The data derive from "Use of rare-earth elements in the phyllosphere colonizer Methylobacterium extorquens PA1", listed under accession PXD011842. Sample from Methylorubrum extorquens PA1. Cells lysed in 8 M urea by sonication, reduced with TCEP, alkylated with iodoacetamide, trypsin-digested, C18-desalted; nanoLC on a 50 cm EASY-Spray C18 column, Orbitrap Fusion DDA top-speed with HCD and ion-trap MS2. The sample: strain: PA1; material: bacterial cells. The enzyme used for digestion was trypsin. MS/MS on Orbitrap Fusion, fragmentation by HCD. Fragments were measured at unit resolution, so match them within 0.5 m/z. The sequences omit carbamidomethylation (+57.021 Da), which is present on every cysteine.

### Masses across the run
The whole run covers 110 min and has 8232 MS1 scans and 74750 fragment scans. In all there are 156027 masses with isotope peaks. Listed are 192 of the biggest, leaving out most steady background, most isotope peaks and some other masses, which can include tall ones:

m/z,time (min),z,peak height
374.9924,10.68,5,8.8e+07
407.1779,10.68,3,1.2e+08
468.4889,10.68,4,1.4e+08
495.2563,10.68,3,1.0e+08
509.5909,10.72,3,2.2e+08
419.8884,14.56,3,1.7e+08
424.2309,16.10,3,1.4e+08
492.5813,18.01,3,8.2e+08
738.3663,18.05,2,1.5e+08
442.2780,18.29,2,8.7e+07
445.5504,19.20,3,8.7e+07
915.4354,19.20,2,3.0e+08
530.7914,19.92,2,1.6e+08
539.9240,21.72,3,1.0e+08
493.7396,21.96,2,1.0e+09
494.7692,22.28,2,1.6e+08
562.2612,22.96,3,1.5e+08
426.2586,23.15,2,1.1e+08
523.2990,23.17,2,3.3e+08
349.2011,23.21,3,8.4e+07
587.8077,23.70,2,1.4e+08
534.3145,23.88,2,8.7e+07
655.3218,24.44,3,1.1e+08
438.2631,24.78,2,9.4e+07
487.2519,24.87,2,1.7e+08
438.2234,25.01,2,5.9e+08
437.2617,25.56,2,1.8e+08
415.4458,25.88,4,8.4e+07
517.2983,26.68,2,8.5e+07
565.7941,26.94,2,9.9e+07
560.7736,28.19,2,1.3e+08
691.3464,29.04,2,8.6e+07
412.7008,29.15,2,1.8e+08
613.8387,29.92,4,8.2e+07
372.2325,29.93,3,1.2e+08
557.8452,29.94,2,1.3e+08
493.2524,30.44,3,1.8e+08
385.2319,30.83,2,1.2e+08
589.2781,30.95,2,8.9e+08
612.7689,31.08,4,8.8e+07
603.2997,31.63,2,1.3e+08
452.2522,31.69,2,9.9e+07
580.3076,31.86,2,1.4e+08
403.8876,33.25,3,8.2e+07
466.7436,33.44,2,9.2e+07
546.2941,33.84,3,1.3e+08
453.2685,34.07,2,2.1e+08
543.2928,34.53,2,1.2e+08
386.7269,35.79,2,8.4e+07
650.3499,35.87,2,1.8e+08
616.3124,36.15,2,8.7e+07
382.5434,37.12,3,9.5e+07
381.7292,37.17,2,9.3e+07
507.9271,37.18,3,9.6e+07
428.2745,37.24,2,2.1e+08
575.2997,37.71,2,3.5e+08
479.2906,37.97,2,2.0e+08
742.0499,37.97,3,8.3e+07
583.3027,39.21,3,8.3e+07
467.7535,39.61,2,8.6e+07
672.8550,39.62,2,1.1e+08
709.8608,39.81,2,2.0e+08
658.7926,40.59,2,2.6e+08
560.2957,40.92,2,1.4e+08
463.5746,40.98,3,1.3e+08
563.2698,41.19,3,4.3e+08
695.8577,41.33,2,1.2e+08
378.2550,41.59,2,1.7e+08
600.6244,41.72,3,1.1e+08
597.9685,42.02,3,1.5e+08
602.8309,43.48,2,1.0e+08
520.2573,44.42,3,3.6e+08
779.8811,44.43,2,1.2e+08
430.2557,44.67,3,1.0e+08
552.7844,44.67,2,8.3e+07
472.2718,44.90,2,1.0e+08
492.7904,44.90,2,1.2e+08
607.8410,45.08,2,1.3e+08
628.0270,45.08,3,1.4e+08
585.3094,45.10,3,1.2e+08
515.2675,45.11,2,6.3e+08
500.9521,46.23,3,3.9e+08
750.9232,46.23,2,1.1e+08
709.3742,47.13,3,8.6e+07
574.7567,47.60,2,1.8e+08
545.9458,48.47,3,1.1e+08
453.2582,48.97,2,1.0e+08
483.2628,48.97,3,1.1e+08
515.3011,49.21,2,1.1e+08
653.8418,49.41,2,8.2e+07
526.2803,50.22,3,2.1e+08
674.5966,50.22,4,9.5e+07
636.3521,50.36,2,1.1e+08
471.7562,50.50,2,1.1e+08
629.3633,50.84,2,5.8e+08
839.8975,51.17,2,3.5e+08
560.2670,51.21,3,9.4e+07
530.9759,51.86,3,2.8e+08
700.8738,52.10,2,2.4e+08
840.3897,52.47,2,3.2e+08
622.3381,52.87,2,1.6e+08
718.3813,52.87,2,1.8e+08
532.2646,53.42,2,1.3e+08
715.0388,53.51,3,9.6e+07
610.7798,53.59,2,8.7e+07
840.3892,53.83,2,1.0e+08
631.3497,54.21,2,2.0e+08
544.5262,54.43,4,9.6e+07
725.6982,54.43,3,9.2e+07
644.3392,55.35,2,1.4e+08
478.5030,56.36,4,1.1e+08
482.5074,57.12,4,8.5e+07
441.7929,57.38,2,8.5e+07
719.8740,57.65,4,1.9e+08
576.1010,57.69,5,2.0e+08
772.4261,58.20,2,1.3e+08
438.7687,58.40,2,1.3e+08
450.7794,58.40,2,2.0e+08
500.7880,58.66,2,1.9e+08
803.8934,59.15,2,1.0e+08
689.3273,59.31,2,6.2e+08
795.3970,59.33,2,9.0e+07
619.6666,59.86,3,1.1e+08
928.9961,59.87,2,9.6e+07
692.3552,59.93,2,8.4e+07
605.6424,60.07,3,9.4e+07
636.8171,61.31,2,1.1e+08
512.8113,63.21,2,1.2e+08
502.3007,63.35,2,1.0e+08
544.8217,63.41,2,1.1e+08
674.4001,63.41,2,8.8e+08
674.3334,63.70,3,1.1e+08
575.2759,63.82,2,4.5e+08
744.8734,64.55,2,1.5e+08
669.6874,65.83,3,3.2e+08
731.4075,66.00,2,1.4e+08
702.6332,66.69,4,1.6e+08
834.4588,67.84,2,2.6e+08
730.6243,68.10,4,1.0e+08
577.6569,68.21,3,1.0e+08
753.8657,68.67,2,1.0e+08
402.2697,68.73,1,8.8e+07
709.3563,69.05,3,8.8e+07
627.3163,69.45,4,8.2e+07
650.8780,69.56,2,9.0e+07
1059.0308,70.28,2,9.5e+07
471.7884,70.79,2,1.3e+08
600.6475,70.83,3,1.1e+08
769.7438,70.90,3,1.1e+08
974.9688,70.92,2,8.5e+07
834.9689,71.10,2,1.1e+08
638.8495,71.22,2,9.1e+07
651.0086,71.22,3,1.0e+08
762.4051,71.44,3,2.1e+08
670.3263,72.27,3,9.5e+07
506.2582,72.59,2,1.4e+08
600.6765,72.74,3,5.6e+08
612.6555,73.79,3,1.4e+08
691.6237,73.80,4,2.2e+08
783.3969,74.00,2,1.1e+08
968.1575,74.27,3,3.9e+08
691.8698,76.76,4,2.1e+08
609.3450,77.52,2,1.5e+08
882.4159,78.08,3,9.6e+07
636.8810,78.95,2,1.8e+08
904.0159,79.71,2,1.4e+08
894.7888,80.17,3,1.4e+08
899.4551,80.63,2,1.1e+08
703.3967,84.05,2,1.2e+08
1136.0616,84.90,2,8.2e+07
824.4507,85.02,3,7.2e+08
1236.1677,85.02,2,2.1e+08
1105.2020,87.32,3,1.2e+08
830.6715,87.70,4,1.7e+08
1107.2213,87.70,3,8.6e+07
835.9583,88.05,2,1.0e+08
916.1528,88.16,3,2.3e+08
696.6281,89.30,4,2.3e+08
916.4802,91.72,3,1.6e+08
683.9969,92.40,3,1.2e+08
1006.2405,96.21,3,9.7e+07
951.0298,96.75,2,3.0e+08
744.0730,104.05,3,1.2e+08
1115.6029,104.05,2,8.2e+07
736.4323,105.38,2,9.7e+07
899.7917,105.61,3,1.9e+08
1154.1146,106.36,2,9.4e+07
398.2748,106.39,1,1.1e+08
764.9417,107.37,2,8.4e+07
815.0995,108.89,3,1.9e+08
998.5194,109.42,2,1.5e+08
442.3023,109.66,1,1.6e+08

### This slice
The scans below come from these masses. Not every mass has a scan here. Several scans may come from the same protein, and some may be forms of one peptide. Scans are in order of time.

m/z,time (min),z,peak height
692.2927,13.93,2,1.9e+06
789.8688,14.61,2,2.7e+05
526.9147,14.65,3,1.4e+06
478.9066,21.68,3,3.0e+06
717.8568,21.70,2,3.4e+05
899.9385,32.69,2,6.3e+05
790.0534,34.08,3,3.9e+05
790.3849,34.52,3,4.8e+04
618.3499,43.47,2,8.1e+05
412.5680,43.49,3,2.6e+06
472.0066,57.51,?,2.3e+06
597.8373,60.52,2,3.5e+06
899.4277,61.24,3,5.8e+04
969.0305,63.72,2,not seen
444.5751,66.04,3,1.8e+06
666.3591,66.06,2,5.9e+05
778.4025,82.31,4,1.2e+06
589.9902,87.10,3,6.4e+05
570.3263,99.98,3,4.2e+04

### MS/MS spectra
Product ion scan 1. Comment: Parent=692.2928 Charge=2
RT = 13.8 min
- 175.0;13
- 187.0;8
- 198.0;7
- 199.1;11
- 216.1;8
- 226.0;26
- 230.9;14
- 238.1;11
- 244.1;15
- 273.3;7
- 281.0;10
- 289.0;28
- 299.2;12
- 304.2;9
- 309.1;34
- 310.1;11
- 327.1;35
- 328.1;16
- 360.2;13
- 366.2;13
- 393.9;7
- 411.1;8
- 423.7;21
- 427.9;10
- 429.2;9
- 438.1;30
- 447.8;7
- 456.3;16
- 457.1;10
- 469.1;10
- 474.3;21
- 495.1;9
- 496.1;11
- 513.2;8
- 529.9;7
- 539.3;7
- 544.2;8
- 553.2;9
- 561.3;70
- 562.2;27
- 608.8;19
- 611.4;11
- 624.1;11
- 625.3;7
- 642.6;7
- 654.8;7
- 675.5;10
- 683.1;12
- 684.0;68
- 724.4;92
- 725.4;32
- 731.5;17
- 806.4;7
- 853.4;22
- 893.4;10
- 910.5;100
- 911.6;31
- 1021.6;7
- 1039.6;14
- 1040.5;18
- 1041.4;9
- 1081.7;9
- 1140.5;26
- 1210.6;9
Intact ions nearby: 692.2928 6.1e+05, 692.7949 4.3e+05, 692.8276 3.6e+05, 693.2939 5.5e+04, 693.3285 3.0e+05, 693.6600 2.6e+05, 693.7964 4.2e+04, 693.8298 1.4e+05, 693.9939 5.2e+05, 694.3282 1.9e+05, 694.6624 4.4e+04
ID: ENTEGEYSNAGGR
Posterior probability: 0.99
Source protein: D-malate dehydrogenase [decarboxylating] (ttuC, A0A2N9AIL6, Methylorubrum extorquens)
Interpreted peaks: 175.0 y1, 360.2 y4, 561.3 y6, 724.4 y7, 853.4 y8, 910.5 y9, 1039.6 y10, 1140.5 y11, 244.1 b2, 1021.6 y10-18, 327.1 b3-18, 513.2 b5-18, 806.4 b7-17, 216.1 a2, 456.3 y5-18 or b4-18, 474.3 b4 or y5, 893.4 b8-17 or y9-17, 562.2 y6 13C, 725.4 y7 13C, 911.6 y9 13C

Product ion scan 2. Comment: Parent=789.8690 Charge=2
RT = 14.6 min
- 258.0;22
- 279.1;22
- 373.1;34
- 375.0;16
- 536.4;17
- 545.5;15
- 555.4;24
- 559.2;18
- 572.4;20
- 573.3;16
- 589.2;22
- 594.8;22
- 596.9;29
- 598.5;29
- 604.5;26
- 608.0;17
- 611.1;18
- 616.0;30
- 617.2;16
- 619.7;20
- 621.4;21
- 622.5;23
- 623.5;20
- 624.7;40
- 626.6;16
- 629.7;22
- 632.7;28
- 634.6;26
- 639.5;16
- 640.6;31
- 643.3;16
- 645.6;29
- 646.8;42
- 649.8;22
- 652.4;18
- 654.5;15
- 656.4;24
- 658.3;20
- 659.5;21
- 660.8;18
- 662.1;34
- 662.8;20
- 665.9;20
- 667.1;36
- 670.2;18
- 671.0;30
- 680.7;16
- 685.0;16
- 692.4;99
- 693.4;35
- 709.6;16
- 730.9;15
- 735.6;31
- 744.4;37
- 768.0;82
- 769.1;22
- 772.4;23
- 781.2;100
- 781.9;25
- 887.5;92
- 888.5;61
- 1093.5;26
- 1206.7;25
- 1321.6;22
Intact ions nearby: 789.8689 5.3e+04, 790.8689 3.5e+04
ID: TRDLGGTADTQACGR
Posterior probability: 0.90
Source protein: D-malate dehydrogenase [decarboxylating] (ttuC, A0A2N9AIL6, Methylorubrum extorquens)
Interpreted peaks: 692.4 y6, 1093.5 y11, 1206.7 y12, 1321.6 y13, 258.0 b2, 373.1 b3, 772.4 b8, 887.5 b9, 572.4 a6, 781.2 precursor-18(2+), 693.4 y6 13C, 888.5 b9 13C

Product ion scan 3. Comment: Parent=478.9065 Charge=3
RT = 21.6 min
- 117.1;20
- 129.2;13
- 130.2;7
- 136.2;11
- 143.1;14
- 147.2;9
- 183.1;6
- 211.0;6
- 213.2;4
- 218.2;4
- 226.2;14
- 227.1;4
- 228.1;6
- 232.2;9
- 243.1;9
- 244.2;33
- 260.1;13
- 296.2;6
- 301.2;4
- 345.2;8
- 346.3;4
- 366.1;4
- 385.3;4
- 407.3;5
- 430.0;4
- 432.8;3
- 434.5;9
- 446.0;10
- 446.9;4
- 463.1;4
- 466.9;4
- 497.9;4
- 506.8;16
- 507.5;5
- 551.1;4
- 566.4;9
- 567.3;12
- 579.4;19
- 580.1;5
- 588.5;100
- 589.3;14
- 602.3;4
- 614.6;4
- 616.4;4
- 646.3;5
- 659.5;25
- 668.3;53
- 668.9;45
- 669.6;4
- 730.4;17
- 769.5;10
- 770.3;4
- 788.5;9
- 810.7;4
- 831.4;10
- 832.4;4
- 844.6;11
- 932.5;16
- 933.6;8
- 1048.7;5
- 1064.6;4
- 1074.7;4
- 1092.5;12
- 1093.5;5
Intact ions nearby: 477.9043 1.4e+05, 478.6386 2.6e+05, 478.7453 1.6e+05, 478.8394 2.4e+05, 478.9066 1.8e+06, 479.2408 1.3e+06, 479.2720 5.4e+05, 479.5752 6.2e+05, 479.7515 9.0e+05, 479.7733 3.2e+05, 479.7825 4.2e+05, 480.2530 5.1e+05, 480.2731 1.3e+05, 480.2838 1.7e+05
ID: VCYSRPPTETPK
Posterior probability: 0.99
Source protein: DUF2155 domain-containing protein (BK022_17145, A0A1S1P394, Methylorubrum extorquens)
Interpreted peaks: 147.2 y1, 244.2 y2, 345.2 y3, 769.5 y7, 385.3 y7(2+), 506.8 y9(2+), 588.5 y10(2+), 668.3 y11(2+), 446.0 y11(3+), 260.1 b2, 129.2 y1-18, 226.2 y2-18, 579.4 y10-18(2+), 659.5 y11-18(2+), 232.2 a2, 136.2 imm. Y, 770.3 y7 13C

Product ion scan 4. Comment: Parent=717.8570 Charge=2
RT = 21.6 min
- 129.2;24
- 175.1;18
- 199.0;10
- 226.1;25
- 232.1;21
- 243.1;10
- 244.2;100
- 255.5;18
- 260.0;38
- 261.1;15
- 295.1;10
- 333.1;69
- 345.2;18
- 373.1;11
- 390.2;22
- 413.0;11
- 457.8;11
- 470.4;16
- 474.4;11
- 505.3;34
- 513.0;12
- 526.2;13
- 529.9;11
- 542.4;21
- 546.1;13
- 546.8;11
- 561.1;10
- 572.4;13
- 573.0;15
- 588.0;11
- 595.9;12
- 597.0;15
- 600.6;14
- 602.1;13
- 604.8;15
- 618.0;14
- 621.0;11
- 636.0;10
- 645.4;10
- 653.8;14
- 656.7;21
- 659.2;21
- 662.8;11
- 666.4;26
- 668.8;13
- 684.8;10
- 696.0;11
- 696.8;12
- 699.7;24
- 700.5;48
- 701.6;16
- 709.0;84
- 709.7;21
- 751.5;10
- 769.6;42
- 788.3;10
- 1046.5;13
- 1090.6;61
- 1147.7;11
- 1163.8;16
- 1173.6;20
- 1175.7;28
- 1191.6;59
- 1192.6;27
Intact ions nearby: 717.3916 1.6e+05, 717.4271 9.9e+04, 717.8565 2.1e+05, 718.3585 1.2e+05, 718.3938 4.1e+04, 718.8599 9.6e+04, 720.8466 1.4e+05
Same neutral mass as scan 3, in a different charge state and at about the same time. Shared peaks include that scan's b2, y2, y3 and y7.
ID: VCYSRPPTETPK
Posterior probability: 0.99
Source protein: DUF2155 domain-containing protein (BK022_17145, A0A1S1P394, Methylorubrum extorquens)
Interpreted peaks: 244.2 y2, 345.2 y3, 474.4 y4, 769.6 y7, 1175.7 y10, 260.0 b2, 666.4 b5, 1090.6 b9, 1191.6 b10, 129.2 y1-18, 226.1 y2-18, 751.5 y7-18, 1173.6 b10-18, 232.1 a2, 709.0 precursor-18(2+), 1192.6 b10 13C

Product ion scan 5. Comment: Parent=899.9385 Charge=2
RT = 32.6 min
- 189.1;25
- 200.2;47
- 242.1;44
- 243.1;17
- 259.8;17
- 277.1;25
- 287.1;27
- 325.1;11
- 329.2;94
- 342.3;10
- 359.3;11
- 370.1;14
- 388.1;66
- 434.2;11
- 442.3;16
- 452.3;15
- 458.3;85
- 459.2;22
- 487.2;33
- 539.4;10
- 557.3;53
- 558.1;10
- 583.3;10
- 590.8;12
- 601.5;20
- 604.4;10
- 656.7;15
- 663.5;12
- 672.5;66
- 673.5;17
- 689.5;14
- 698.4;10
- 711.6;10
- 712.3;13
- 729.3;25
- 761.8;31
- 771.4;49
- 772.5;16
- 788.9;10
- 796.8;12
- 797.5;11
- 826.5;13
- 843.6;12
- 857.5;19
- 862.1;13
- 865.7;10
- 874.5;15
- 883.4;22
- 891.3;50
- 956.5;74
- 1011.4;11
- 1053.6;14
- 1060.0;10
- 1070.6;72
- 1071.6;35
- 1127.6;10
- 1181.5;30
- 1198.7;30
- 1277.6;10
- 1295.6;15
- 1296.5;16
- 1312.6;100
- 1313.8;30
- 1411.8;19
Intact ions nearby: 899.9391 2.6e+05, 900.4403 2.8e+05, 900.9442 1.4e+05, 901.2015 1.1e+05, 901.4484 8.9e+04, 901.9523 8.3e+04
ID: TSAQVNQNGQVDVEGPR
Posterior probability: 0.99
Source protein: DUF2155 domain-containing protein (BK022_17145, A0A1S1P394, Methylorubrum extorquens)
Interpreted peaks: 329.2 y3, 458.3 y4, 557.3 y5, 672.5 y6, 771.4 y7, 956.5 y9, 1070.6 y10, 1198.7 y11, 1312.6 y12, 1411.8 y13, 189.1 b2, 388.1 b4, 487.2 b5, 729.3 b7, 1127.6 b11, 539.4 y5-18, 1295.6 y12-17, 242.1 b3-18, 370.1 b4-18, 583.3 b6-18, 712.3 b7-17, 826.5 b8-17, 883.4 b9-17, 1011.4 b10-17, 891.3 precursor-18(2+), 558.1 y5 13C, 673.5 y6 13C, 772.5 y7 13C, 1071.6 y10 13C, 1313.8 y12 13C

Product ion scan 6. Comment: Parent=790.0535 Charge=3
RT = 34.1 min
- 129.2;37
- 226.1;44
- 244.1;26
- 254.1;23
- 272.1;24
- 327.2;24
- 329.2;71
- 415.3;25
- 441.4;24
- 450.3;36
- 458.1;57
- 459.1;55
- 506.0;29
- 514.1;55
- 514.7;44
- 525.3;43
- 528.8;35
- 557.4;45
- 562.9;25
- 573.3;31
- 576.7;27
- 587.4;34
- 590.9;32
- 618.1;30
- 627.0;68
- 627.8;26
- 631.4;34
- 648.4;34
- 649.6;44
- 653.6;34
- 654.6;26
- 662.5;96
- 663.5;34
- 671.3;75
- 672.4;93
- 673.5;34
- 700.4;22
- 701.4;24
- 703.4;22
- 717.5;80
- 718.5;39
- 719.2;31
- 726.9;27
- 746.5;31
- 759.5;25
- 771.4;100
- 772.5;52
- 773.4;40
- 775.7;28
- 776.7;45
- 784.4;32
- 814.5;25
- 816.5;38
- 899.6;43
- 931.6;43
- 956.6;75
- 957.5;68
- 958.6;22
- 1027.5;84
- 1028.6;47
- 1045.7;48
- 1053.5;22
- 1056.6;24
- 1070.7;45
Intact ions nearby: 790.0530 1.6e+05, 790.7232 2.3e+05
Compared with scan 5, the neutral mass is about 569.28 Da heavier. The peaks in common include that scan's y3, y4, y5, y6, y7 and y9. Shifted by that mass: that scan's b5 to 1056.6 (b11 here).
ID: GADPTKTSAQVNQNGQVDVEGPR
Posterior probability: 0.99
Source protein: DUF2155 domain-containing protein (BK022_17145, A0A1S1P394, Methylorubrum extorquens)
Interpreted peaks: 329.2 y3, 458.1 y4, 557.4 y5, 672.4 y6, 771.4 y7, 899.6 y8, 956.6 y9, 129.2 b2, 244.1 b3, 415.3 b9(2+), 1056.6 b11, 528.8 b11(2+), 1053.5 y10-17, 784.4 precursor-18(3+), 673.5 y6 13C, 772.5 y7 13C

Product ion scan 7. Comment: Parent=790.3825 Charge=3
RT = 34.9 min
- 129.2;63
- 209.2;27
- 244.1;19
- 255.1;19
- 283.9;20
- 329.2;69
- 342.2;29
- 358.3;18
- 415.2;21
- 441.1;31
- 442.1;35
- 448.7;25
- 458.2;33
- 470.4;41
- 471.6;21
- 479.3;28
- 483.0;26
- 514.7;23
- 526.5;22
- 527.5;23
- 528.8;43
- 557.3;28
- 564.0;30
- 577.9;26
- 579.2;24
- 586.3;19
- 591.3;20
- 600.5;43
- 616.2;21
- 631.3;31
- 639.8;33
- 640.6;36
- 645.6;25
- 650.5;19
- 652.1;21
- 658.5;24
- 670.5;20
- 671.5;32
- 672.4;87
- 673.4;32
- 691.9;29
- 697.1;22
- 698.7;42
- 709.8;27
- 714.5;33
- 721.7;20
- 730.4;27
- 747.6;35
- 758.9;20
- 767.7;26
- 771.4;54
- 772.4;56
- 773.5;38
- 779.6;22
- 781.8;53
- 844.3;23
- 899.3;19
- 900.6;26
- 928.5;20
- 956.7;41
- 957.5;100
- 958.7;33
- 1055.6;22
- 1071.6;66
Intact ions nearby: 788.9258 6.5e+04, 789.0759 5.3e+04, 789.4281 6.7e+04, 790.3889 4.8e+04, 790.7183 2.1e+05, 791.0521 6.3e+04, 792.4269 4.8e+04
Compared with scan 6, the neutral mass is about 0.99 Da heavier. Shared peaks include that scan's b9(2+), b11(2+), y3, y4, y5, y6, y7 and y8.
ID: GADPTKTSAQVNQN[Deamidated]GQVDVEGPR
Posterior probability: 0.95
Source protein: DUF2155 domain-containing protein (BK022_17145, A0A1S1P394, Methylorubrum extorquens)
Interpreted peaks: 329.2 y3, 458.2 y4, 557.3 y5, 672.4 y6, 771.4 y7, 899.3 y8, 1071.6 y10, 600.5 y11(2+), 900.6 y17(2+), 709.8 y20(3+), 129.2 b2, 244.1 b3, 442.1 b5, 671.5 b7, 415.2 b9(2+), 957.5 b10, 528.8 b11(2+), 586.3 b12(2+), 956.7 y9 or b19(2+), 673.4 y6 13C, 958.7 b10 13C

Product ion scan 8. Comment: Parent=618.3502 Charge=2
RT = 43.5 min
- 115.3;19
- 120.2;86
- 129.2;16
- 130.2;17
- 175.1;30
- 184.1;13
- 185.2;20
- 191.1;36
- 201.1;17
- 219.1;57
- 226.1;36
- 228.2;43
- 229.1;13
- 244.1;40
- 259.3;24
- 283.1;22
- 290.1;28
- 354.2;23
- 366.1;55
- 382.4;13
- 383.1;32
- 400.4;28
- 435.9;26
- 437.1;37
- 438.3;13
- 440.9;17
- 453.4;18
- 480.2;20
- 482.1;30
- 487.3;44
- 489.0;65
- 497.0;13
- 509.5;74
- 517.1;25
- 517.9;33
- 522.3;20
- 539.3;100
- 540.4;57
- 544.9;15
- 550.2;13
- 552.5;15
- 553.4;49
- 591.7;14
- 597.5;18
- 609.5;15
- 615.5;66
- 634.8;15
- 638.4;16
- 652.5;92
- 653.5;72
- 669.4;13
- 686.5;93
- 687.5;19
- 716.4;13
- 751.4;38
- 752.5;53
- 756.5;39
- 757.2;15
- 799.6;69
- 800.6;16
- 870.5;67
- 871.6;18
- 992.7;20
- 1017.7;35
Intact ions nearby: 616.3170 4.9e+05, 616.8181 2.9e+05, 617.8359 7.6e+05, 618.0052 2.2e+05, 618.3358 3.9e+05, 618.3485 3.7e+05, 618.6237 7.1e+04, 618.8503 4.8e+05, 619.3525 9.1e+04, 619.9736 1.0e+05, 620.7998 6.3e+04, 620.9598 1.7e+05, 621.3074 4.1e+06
ID: FAFALAQSRPK
Posterior probability: 0.99
Source protein: D-malate dehydrogenase [decarboxylating] (ttuC, A0A2N9AIL6, Methylorubrum extorquens)
Interpreted peaks: 244.1 y2, 487.3 y4, 615.5 y5, 686.5 y6, 799.6 y7, 870.5 y8, 435.9 y8(2+), 1017.7 y9, 509.5 y9(2+), 544.9 y10(2+), 219.1 b2, 366.1 b3, 437.1 b4, 550.2 b5, 992.7 b9, 129.2 y1-18, 130.2 y1-17, 226.1 y2-18, 382.4 y3-18, 669.4 y6-17, 201.1 b2-18, 191.1 a2, 400.4 y3 or y7(2+), 609.5 precursor-18(2+), 438.3 b4 13C, 687.5 y6 13C, 800.6 y7 13C, 871.6 y8 13C

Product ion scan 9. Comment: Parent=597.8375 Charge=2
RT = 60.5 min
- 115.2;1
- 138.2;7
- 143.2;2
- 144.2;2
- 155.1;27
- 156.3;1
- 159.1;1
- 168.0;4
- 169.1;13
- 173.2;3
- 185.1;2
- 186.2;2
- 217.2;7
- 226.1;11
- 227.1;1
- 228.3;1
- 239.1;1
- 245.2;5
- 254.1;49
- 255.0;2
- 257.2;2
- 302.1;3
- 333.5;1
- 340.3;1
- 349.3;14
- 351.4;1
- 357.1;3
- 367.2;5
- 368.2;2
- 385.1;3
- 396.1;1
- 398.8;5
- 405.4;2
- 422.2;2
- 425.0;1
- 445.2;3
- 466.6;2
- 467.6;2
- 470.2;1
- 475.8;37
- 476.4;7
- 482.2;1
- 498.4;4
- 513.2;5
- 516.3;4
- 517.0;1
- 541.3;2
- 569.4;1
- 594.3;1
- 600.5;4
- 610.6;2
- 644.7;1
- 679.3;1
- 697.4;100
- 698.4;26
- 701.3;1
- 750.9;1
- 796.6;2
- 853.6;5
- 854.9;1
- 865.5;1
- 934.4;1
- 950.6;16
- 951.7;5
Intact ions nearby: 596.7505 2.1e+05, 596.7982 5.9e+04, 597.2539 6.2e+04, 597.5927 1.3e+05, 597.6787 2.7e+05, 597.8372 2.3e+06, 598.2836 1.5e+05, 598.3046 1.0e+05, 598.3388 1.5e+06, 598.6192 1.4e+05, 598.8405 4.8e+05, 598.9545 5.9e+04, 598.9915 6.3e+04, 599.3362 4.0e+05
ID: LMPGVPSPLAGR
Posterior probability: 0.99
Source protein: D-malate dehydrogenase [decarboxylating] (ttuC, A0A2N9AIL6, Methylorubrum extorquens)
Interpreted peaks: 600.5 y6, 697.4 y7, 349.3 y7(2+), 796.6 y8, 398.8 y8(2+), 853.6 y9, 950.6 y10, 475.8 y10(2+), 245.2 b2, 498.4 b5, 217.2 a2, 698.4 y7 13C, 951.7 y10 13C

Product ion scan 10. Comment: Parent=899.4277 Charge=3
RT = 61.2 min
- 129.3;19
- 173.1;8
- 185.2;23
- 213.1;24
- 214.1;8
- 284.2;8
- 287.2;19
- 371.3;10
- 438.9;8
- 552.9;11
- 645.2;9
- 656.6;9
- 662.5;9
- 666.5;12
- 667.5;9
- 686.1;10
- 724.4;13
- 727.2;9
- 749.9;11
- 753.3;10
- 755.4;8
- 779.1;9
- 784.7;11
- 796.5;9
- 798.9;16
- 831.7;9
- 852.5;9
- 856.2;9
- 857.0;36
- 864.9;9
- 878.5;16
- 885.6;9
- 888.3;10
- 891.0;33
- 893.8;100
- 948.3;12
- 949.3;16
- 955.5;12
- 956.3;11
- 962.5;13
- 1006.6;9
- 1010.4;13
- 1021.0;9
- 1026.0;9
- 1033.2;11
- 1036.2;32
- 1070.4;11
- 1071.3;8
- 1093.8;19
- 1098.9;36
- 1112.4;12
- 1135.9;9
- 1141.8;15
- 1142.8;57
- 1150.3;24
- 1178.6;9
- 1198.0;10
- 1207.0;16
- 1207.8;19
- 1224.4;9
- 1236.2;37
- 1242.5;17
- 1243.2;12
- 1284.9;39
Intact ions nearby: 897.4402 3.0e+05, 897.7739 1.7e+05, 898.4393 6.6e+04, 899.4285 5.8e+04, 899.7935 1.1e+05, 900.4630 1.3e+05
ID: KPGDIDFWVVRENTEGEYSNAGGR
Posterior probability: 0.90
Source protein: D-malate dehydrogenase [decarboxylating] (ttuC, A0A2N9AIL6, Methylorubrum extorquens)
Interpreted peaks: 724.4 y7, 962.5 y17(2+), 1036.2 y18(2+), 1093.8 y19(2+), 1150.3 y20(2+), 1207.8 y21(2+), 1236.2 y22(2+), 1284.9 y23(2+), 857.0 y23(3+), 779.1 b13(2+), 1112.4 b19(2+), 755.4 b7-18

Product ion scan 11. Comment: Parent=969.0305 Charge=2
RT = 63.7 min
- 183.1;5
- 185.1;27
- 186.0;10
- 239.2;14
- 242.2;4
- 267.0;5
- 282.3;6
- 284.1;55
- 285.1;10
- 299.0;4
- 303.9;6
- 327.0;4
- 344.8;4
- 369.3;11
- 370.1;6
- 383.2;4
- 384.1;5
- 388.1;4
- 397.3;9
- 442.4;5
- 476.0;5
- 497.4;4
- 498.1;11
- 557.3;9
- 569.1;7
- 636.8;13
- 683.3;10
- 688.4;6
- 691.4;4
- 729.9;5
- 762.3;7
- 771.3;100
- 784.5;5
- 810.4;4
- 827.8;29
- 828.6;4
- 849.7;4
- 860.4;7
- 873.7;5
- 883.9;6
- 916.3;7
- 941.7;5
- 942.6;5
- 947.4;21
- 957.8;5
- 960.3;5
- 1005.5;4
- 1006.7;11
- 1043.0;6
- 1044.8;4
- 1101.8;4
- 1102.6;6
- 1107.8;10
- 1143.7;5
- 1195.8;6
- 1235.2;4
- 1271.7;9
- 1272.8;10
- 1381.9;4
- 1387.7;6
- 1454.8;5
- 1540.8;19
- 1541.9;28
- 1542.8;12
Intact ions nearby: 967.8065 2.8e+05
ID: IAVIPGDGIGKEVMPEGVR
Posterior probability: 0.99
Source protein: D-malate dehydrogenase [decarboxylating] (ttuC, A0A2N9AIL6, Methylorubrum extorquens)
Interpreted peaks: 557.3 y5, 688.4 y6, 916.3 y8, 1271.7 y12, 636.8 y12(2+), 1540.8 y15, 771.3 y15(2+), 827.8 y16(2+), 185.1 b2, 284.1 b3, 397.3 b4, 369.3 a4

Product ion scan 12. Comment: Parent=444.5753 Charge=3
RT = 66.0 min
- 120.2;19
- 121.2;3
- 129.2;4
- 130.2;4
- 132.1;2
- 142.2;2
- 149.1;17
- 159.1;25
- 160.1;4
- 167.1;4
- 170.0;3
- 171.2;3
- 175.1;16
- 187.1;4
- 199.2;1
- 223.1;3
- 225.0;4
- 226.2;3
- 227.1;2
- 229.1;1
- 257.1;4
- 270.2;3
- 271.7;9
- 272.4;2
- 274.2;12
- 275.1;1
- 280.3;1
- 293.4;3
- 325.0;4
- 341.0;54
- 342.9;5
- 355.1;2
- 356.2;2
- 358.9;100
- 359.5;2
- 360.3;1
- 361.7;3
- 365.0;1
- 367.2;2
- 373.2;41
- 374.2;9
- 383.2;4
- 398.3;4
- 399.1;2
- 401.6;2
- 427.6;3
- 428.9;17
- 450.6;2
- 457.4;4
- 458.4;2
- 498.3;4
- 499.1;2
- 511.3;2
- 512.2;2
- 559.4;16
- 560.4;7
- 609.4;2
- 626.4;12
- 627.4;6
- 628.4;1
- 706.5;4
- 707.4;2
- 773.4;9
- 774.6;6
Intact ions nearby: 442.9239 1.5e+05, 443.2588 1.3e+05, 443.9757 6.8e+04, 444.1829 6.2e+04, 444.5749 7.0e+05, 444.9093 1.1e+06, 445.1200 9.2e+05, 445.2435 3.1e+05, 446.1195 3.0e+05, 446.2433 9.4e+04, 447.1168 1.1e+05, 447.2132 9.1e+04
ID: KPGDIDFWVVR
Posterior probability: 0.99
Source protein: D-malate dehydrogenase [decarboxylating] (ttuC, A0A2N9AIL6, Methylorubrum extorquens)
Interpreted peaks: 175.1 y1, 274.2 y2, 373.2 y3, 559.4 y4, 706.5 y5, 398.3 b4, 511.3 b5, 626.4 b6, 773.4 b7, 120.2 imm. F, 159.1 imm. W, 374.2 y3 13C, 560.4 y4 13C, 627.4 b6 13C, 707.4 y5 13C

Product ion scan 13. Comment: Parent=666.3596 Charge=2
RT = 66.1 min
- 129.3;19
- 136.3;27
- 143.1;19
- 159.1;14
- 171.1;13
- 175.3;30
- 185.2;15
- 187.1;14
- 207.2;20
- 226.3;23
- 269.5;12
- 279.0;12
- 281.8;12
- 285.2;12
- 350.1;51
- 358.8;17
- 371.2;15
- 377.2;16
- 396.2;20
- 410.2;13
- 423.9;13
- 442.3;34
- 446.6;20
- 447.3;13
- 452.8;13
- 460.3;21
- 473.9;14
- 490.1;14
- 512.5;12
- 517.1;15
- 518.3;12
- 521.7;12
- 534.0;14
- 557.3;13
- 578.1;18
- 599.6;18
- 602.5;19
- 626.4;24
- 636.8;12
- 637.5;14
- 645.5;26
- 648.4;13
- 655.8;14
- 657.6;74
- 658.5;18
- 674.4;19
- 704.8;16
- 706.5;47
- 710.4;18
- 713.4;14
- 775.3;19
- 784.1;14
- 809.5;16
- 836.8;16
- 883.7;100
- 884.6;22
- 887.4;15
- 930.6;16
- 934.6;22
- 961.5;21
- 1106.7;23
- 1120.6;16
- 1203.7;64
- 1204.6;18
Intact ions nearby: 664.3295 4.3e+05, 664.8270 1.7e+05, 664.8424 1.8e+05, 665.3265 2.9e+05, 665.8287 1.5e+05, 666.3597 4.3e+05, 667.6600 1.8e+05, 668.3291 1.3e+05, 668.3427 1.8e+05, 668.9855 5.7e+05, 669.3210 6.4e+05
The same neutral mass as scan 12, in a different charge state and at about the same time. Shared peaks include that scan's b6, y1 and y5.
ID: KPGDIDFWVVR
Posterior probability: 0.95
Source protein: D-malate dehydrogenase [decarboxylating] (ttuC, A0A2N9AIL6, Methylorubrum extorquens)
Interpreted peaks: 175.3 y1, 706.5 y5, 934.6 y7, 1106.7 y9, 1203.7 y10, 602.5 y10(2+), 226.3 b2, 626.4 b6, 657.6 precursor-18(2+), 159.1 imm. W, 1204.6 y10 13C

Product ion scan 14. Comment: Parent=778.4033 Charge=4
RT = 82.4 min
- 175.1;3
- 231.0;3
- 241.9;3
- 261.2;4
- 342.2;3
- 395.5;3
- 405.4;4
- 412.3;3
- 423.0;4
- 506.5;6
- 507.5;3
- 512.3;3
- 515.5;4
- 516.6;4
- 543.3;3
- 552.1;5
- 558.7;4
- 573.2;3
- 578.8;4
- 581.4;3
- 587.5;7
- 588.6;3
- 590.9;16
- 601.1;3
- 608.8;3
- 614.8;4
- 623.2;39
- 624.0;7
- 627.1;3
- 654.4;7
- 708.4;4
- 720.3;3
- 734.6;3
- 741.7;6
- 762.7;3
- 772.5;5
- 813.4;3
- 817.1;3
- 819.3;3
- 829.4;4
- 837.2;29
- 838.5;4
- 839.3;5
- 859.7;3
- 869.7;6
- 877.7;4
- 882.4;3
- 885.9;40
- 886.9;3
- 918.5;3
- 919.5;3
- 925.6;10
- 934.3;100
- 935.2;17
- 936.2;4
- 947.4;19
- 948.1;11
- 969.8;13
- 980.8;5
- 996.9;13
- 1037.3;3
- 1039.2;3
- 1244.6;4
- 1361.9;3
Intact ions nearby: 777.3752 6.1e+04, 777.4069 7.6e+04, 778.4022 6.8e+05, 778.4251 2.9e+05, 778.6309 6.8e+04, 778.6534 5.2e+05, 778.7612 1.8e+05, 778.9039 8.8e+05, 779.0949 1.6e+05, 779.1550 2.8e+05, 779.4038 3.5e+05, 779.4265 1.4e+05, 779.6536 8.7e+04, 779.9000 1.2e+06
ID: KFFPNNEGPAAAPPPPREPQSIFDAIFR
Posterior probability: 0.90
Source protein: DUF2155 domain-containing protein (BK022_17145, A0A1S1P394, Methylorubrum extorquens)
Interpreted peaks: 506.5 y4, 837.2 y14(2+), 885.9 y15(2+), 590.9 y15(3+), 934.3 y16(2+), 969.8 y17(2+), 877.7 b7, 587.5 b11(2+), 817.1 b16(2+), 405.4 b3-18, 395.5 a3, 623.2 b12(2+) or y16(3+)

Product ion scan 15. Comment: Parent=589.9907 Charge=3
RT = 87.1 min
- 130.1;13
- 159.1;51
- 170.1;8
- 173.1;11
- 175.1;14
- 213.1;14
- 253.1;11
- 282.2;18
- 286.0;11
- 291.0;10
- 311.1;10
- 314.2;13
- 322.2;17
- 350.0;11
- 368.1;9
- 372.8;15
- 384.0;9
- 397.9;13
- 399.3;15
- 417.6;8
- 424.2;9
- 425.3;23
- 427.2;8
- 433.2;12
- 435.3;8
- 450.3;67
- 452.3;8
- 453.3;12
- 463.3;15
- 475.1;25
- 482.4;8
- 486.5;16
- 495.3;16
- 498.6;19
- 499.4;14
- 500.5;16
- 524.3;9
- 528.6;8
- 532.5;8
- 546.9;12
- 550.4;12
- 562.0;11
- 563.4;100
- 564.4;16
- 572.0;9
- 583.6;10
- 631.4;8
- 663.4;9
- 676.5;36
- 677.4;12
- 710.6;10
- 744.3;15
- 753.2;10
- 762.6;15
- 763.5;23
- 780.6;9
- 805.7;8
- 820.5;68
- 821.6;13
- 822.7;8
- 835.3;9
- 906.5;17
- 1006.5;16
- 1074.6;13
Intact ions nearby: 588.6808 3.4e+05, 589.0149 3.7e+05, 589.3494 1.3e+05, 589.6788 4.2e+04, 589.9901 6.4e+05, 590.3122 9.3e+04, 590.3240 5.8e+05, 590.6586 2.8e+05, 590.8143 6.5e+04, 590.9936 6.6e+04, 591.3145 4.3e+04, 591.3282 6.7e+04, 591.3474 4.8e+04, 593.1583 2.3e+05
ID: VPDHISLWGSLIQFR
Posterior probability: 0.99
Source protein: D-malate dehydrogenase [decarboxylating] (ttuC, A0A2N9AIL6, Methylorubrum extorquens)
Interpreted peaks: 175.1 y1, 322.2 y2, 450.3 y3, 563.4 y4, 676.5 y5, 763.5 y6, 820.5 y7, 1006.5 y8, 762.6 b7, 475.1 b8(2+), 546.9 b10(2+), 433.2 y3-17, 372.8 b7-18(2+), 1074.6 b10-18, 159.1 imm. W, 564.4 y4 13C, 677.4 y5 13C, 821.6 y7 13C

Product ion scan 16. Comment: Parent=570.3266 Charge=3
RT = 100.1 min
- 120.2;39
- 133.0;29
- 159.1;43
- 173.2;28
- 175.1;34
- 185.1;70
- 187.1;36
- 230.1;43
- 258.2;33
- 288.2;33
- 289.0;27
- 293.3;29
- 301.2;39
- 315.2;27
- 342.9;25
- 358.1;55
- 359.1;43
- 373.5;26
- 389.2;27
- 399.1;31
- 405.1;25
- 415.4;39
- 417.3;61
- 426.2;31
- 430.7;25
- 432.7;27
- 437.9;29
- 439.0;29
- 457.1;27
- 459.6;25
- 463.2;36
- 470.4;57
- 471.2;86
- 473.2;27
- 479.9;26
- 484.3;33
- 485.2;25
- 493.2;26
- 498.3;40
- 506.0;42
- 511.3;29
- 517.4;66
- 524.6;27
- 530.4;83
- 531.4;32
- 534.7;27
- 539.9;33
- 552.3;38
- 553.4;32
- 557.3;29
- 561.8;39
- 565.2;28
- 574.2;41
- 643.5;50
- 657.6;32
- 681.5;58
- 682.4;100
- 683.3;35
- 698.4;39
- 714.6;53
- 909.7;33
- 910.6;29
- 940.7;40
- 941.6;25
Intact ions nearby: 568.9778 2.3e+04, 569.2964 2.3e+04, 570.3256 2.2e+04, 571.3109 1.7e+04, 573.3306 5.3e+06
ID: LVWVEAAPEALLEIR
Posterior probability: 0.99
Source protein: Urease accessory protein UreE (ureE, A0AAX3WC36, Methylorubrum extorquens)
Interpreted peaks: 175.1 y1, 288.2 y2, 417.3 y3, 530.4 y4, 643.5 y5, 714.6 y6, 940.7 y8, 471.2 y8(2+), 698.4 b6, 185.1 a2, 498.3 b4 or b9(2+), 159.1 imm. W, 531.4 y4 13C, 941.6 y8 13C

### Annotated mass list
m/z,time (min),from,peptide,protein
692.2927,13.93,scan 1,ENTEGEYSNAGGR,ttuC
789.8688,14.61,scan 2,TRDLGGTADTQACGR,ttuC
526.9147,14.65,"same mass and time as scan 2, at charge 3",TRDLGGTADTQACGR,ttuC
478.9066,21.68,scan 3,VCYSRPPTETPK,DUF2155 domain-containing protein (A0A1S1P394)
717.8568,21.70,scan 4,VCYSRPPTETPK,DUF2155 domain-containing protein (A0A1S1P394)
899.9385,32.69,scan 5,TSAQVNQNGQVDVEGPR,DUF2155 domain-containing protein (A0A1S1P394)
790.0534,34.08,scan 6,GADPTKTSAQVNQNGQVDVEGPR,DUF2155 domain-containing protein (A0A1S1P394)
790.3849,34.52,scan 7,GADPTKTSAQVNQN[Deamidated]GQVDVEGPR,DUF2155 domain-containing protein (A0A1S1P394)
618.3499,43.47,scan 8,FAFALAQSRPK,ttuC
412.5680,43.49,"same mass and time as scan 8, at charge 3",FAFALAQSRPK,ttuC
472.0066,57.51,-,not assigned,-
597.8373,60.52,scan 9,LMPGVPSPLAGR,ttuC
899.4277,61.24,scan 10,KPGDIDFWVVRENTEGEYSNAGGR,ttuC
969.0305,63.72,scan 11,IAVIPGDGIGKEVMPEGVR,ttuC
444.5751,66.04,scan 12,KPGDIDFWVVR,ttuC
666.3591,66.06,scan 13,KPGDIDFWVVR,ttuC
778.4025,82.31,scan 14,KFFPNNEGPAAAPPPPREPQSIFDAIFR,DUF2155 domain-containing protein (A0A1S1P394)
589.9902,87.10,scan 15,VPDHISLWGSLIQFR,ttuC
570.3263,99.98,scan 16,LVWVEAAPEALLEIR,ureE

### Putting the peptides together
- Scans 1, 2, 8, 9, 10, 11, 12, 13 and 15: 8 peptides of D-malate dehydrogenase [decarboxylating] (ttuC, A0A2N9AIL6, Methylorubrum extorquens). These scans cover residues 10-28, 86-100, 114-149, 176-186 and 338-352 of its 359 residues.
- Scans 3, 4, 5, 6, 7 and 14: 4 peptides of DUF2155 domain-containing protein (BK022_17145, A0A1S1P394, Methylorubrum extorquens). These scans cover residues 70-81, 157-179 and 192-219 of its 219 residues.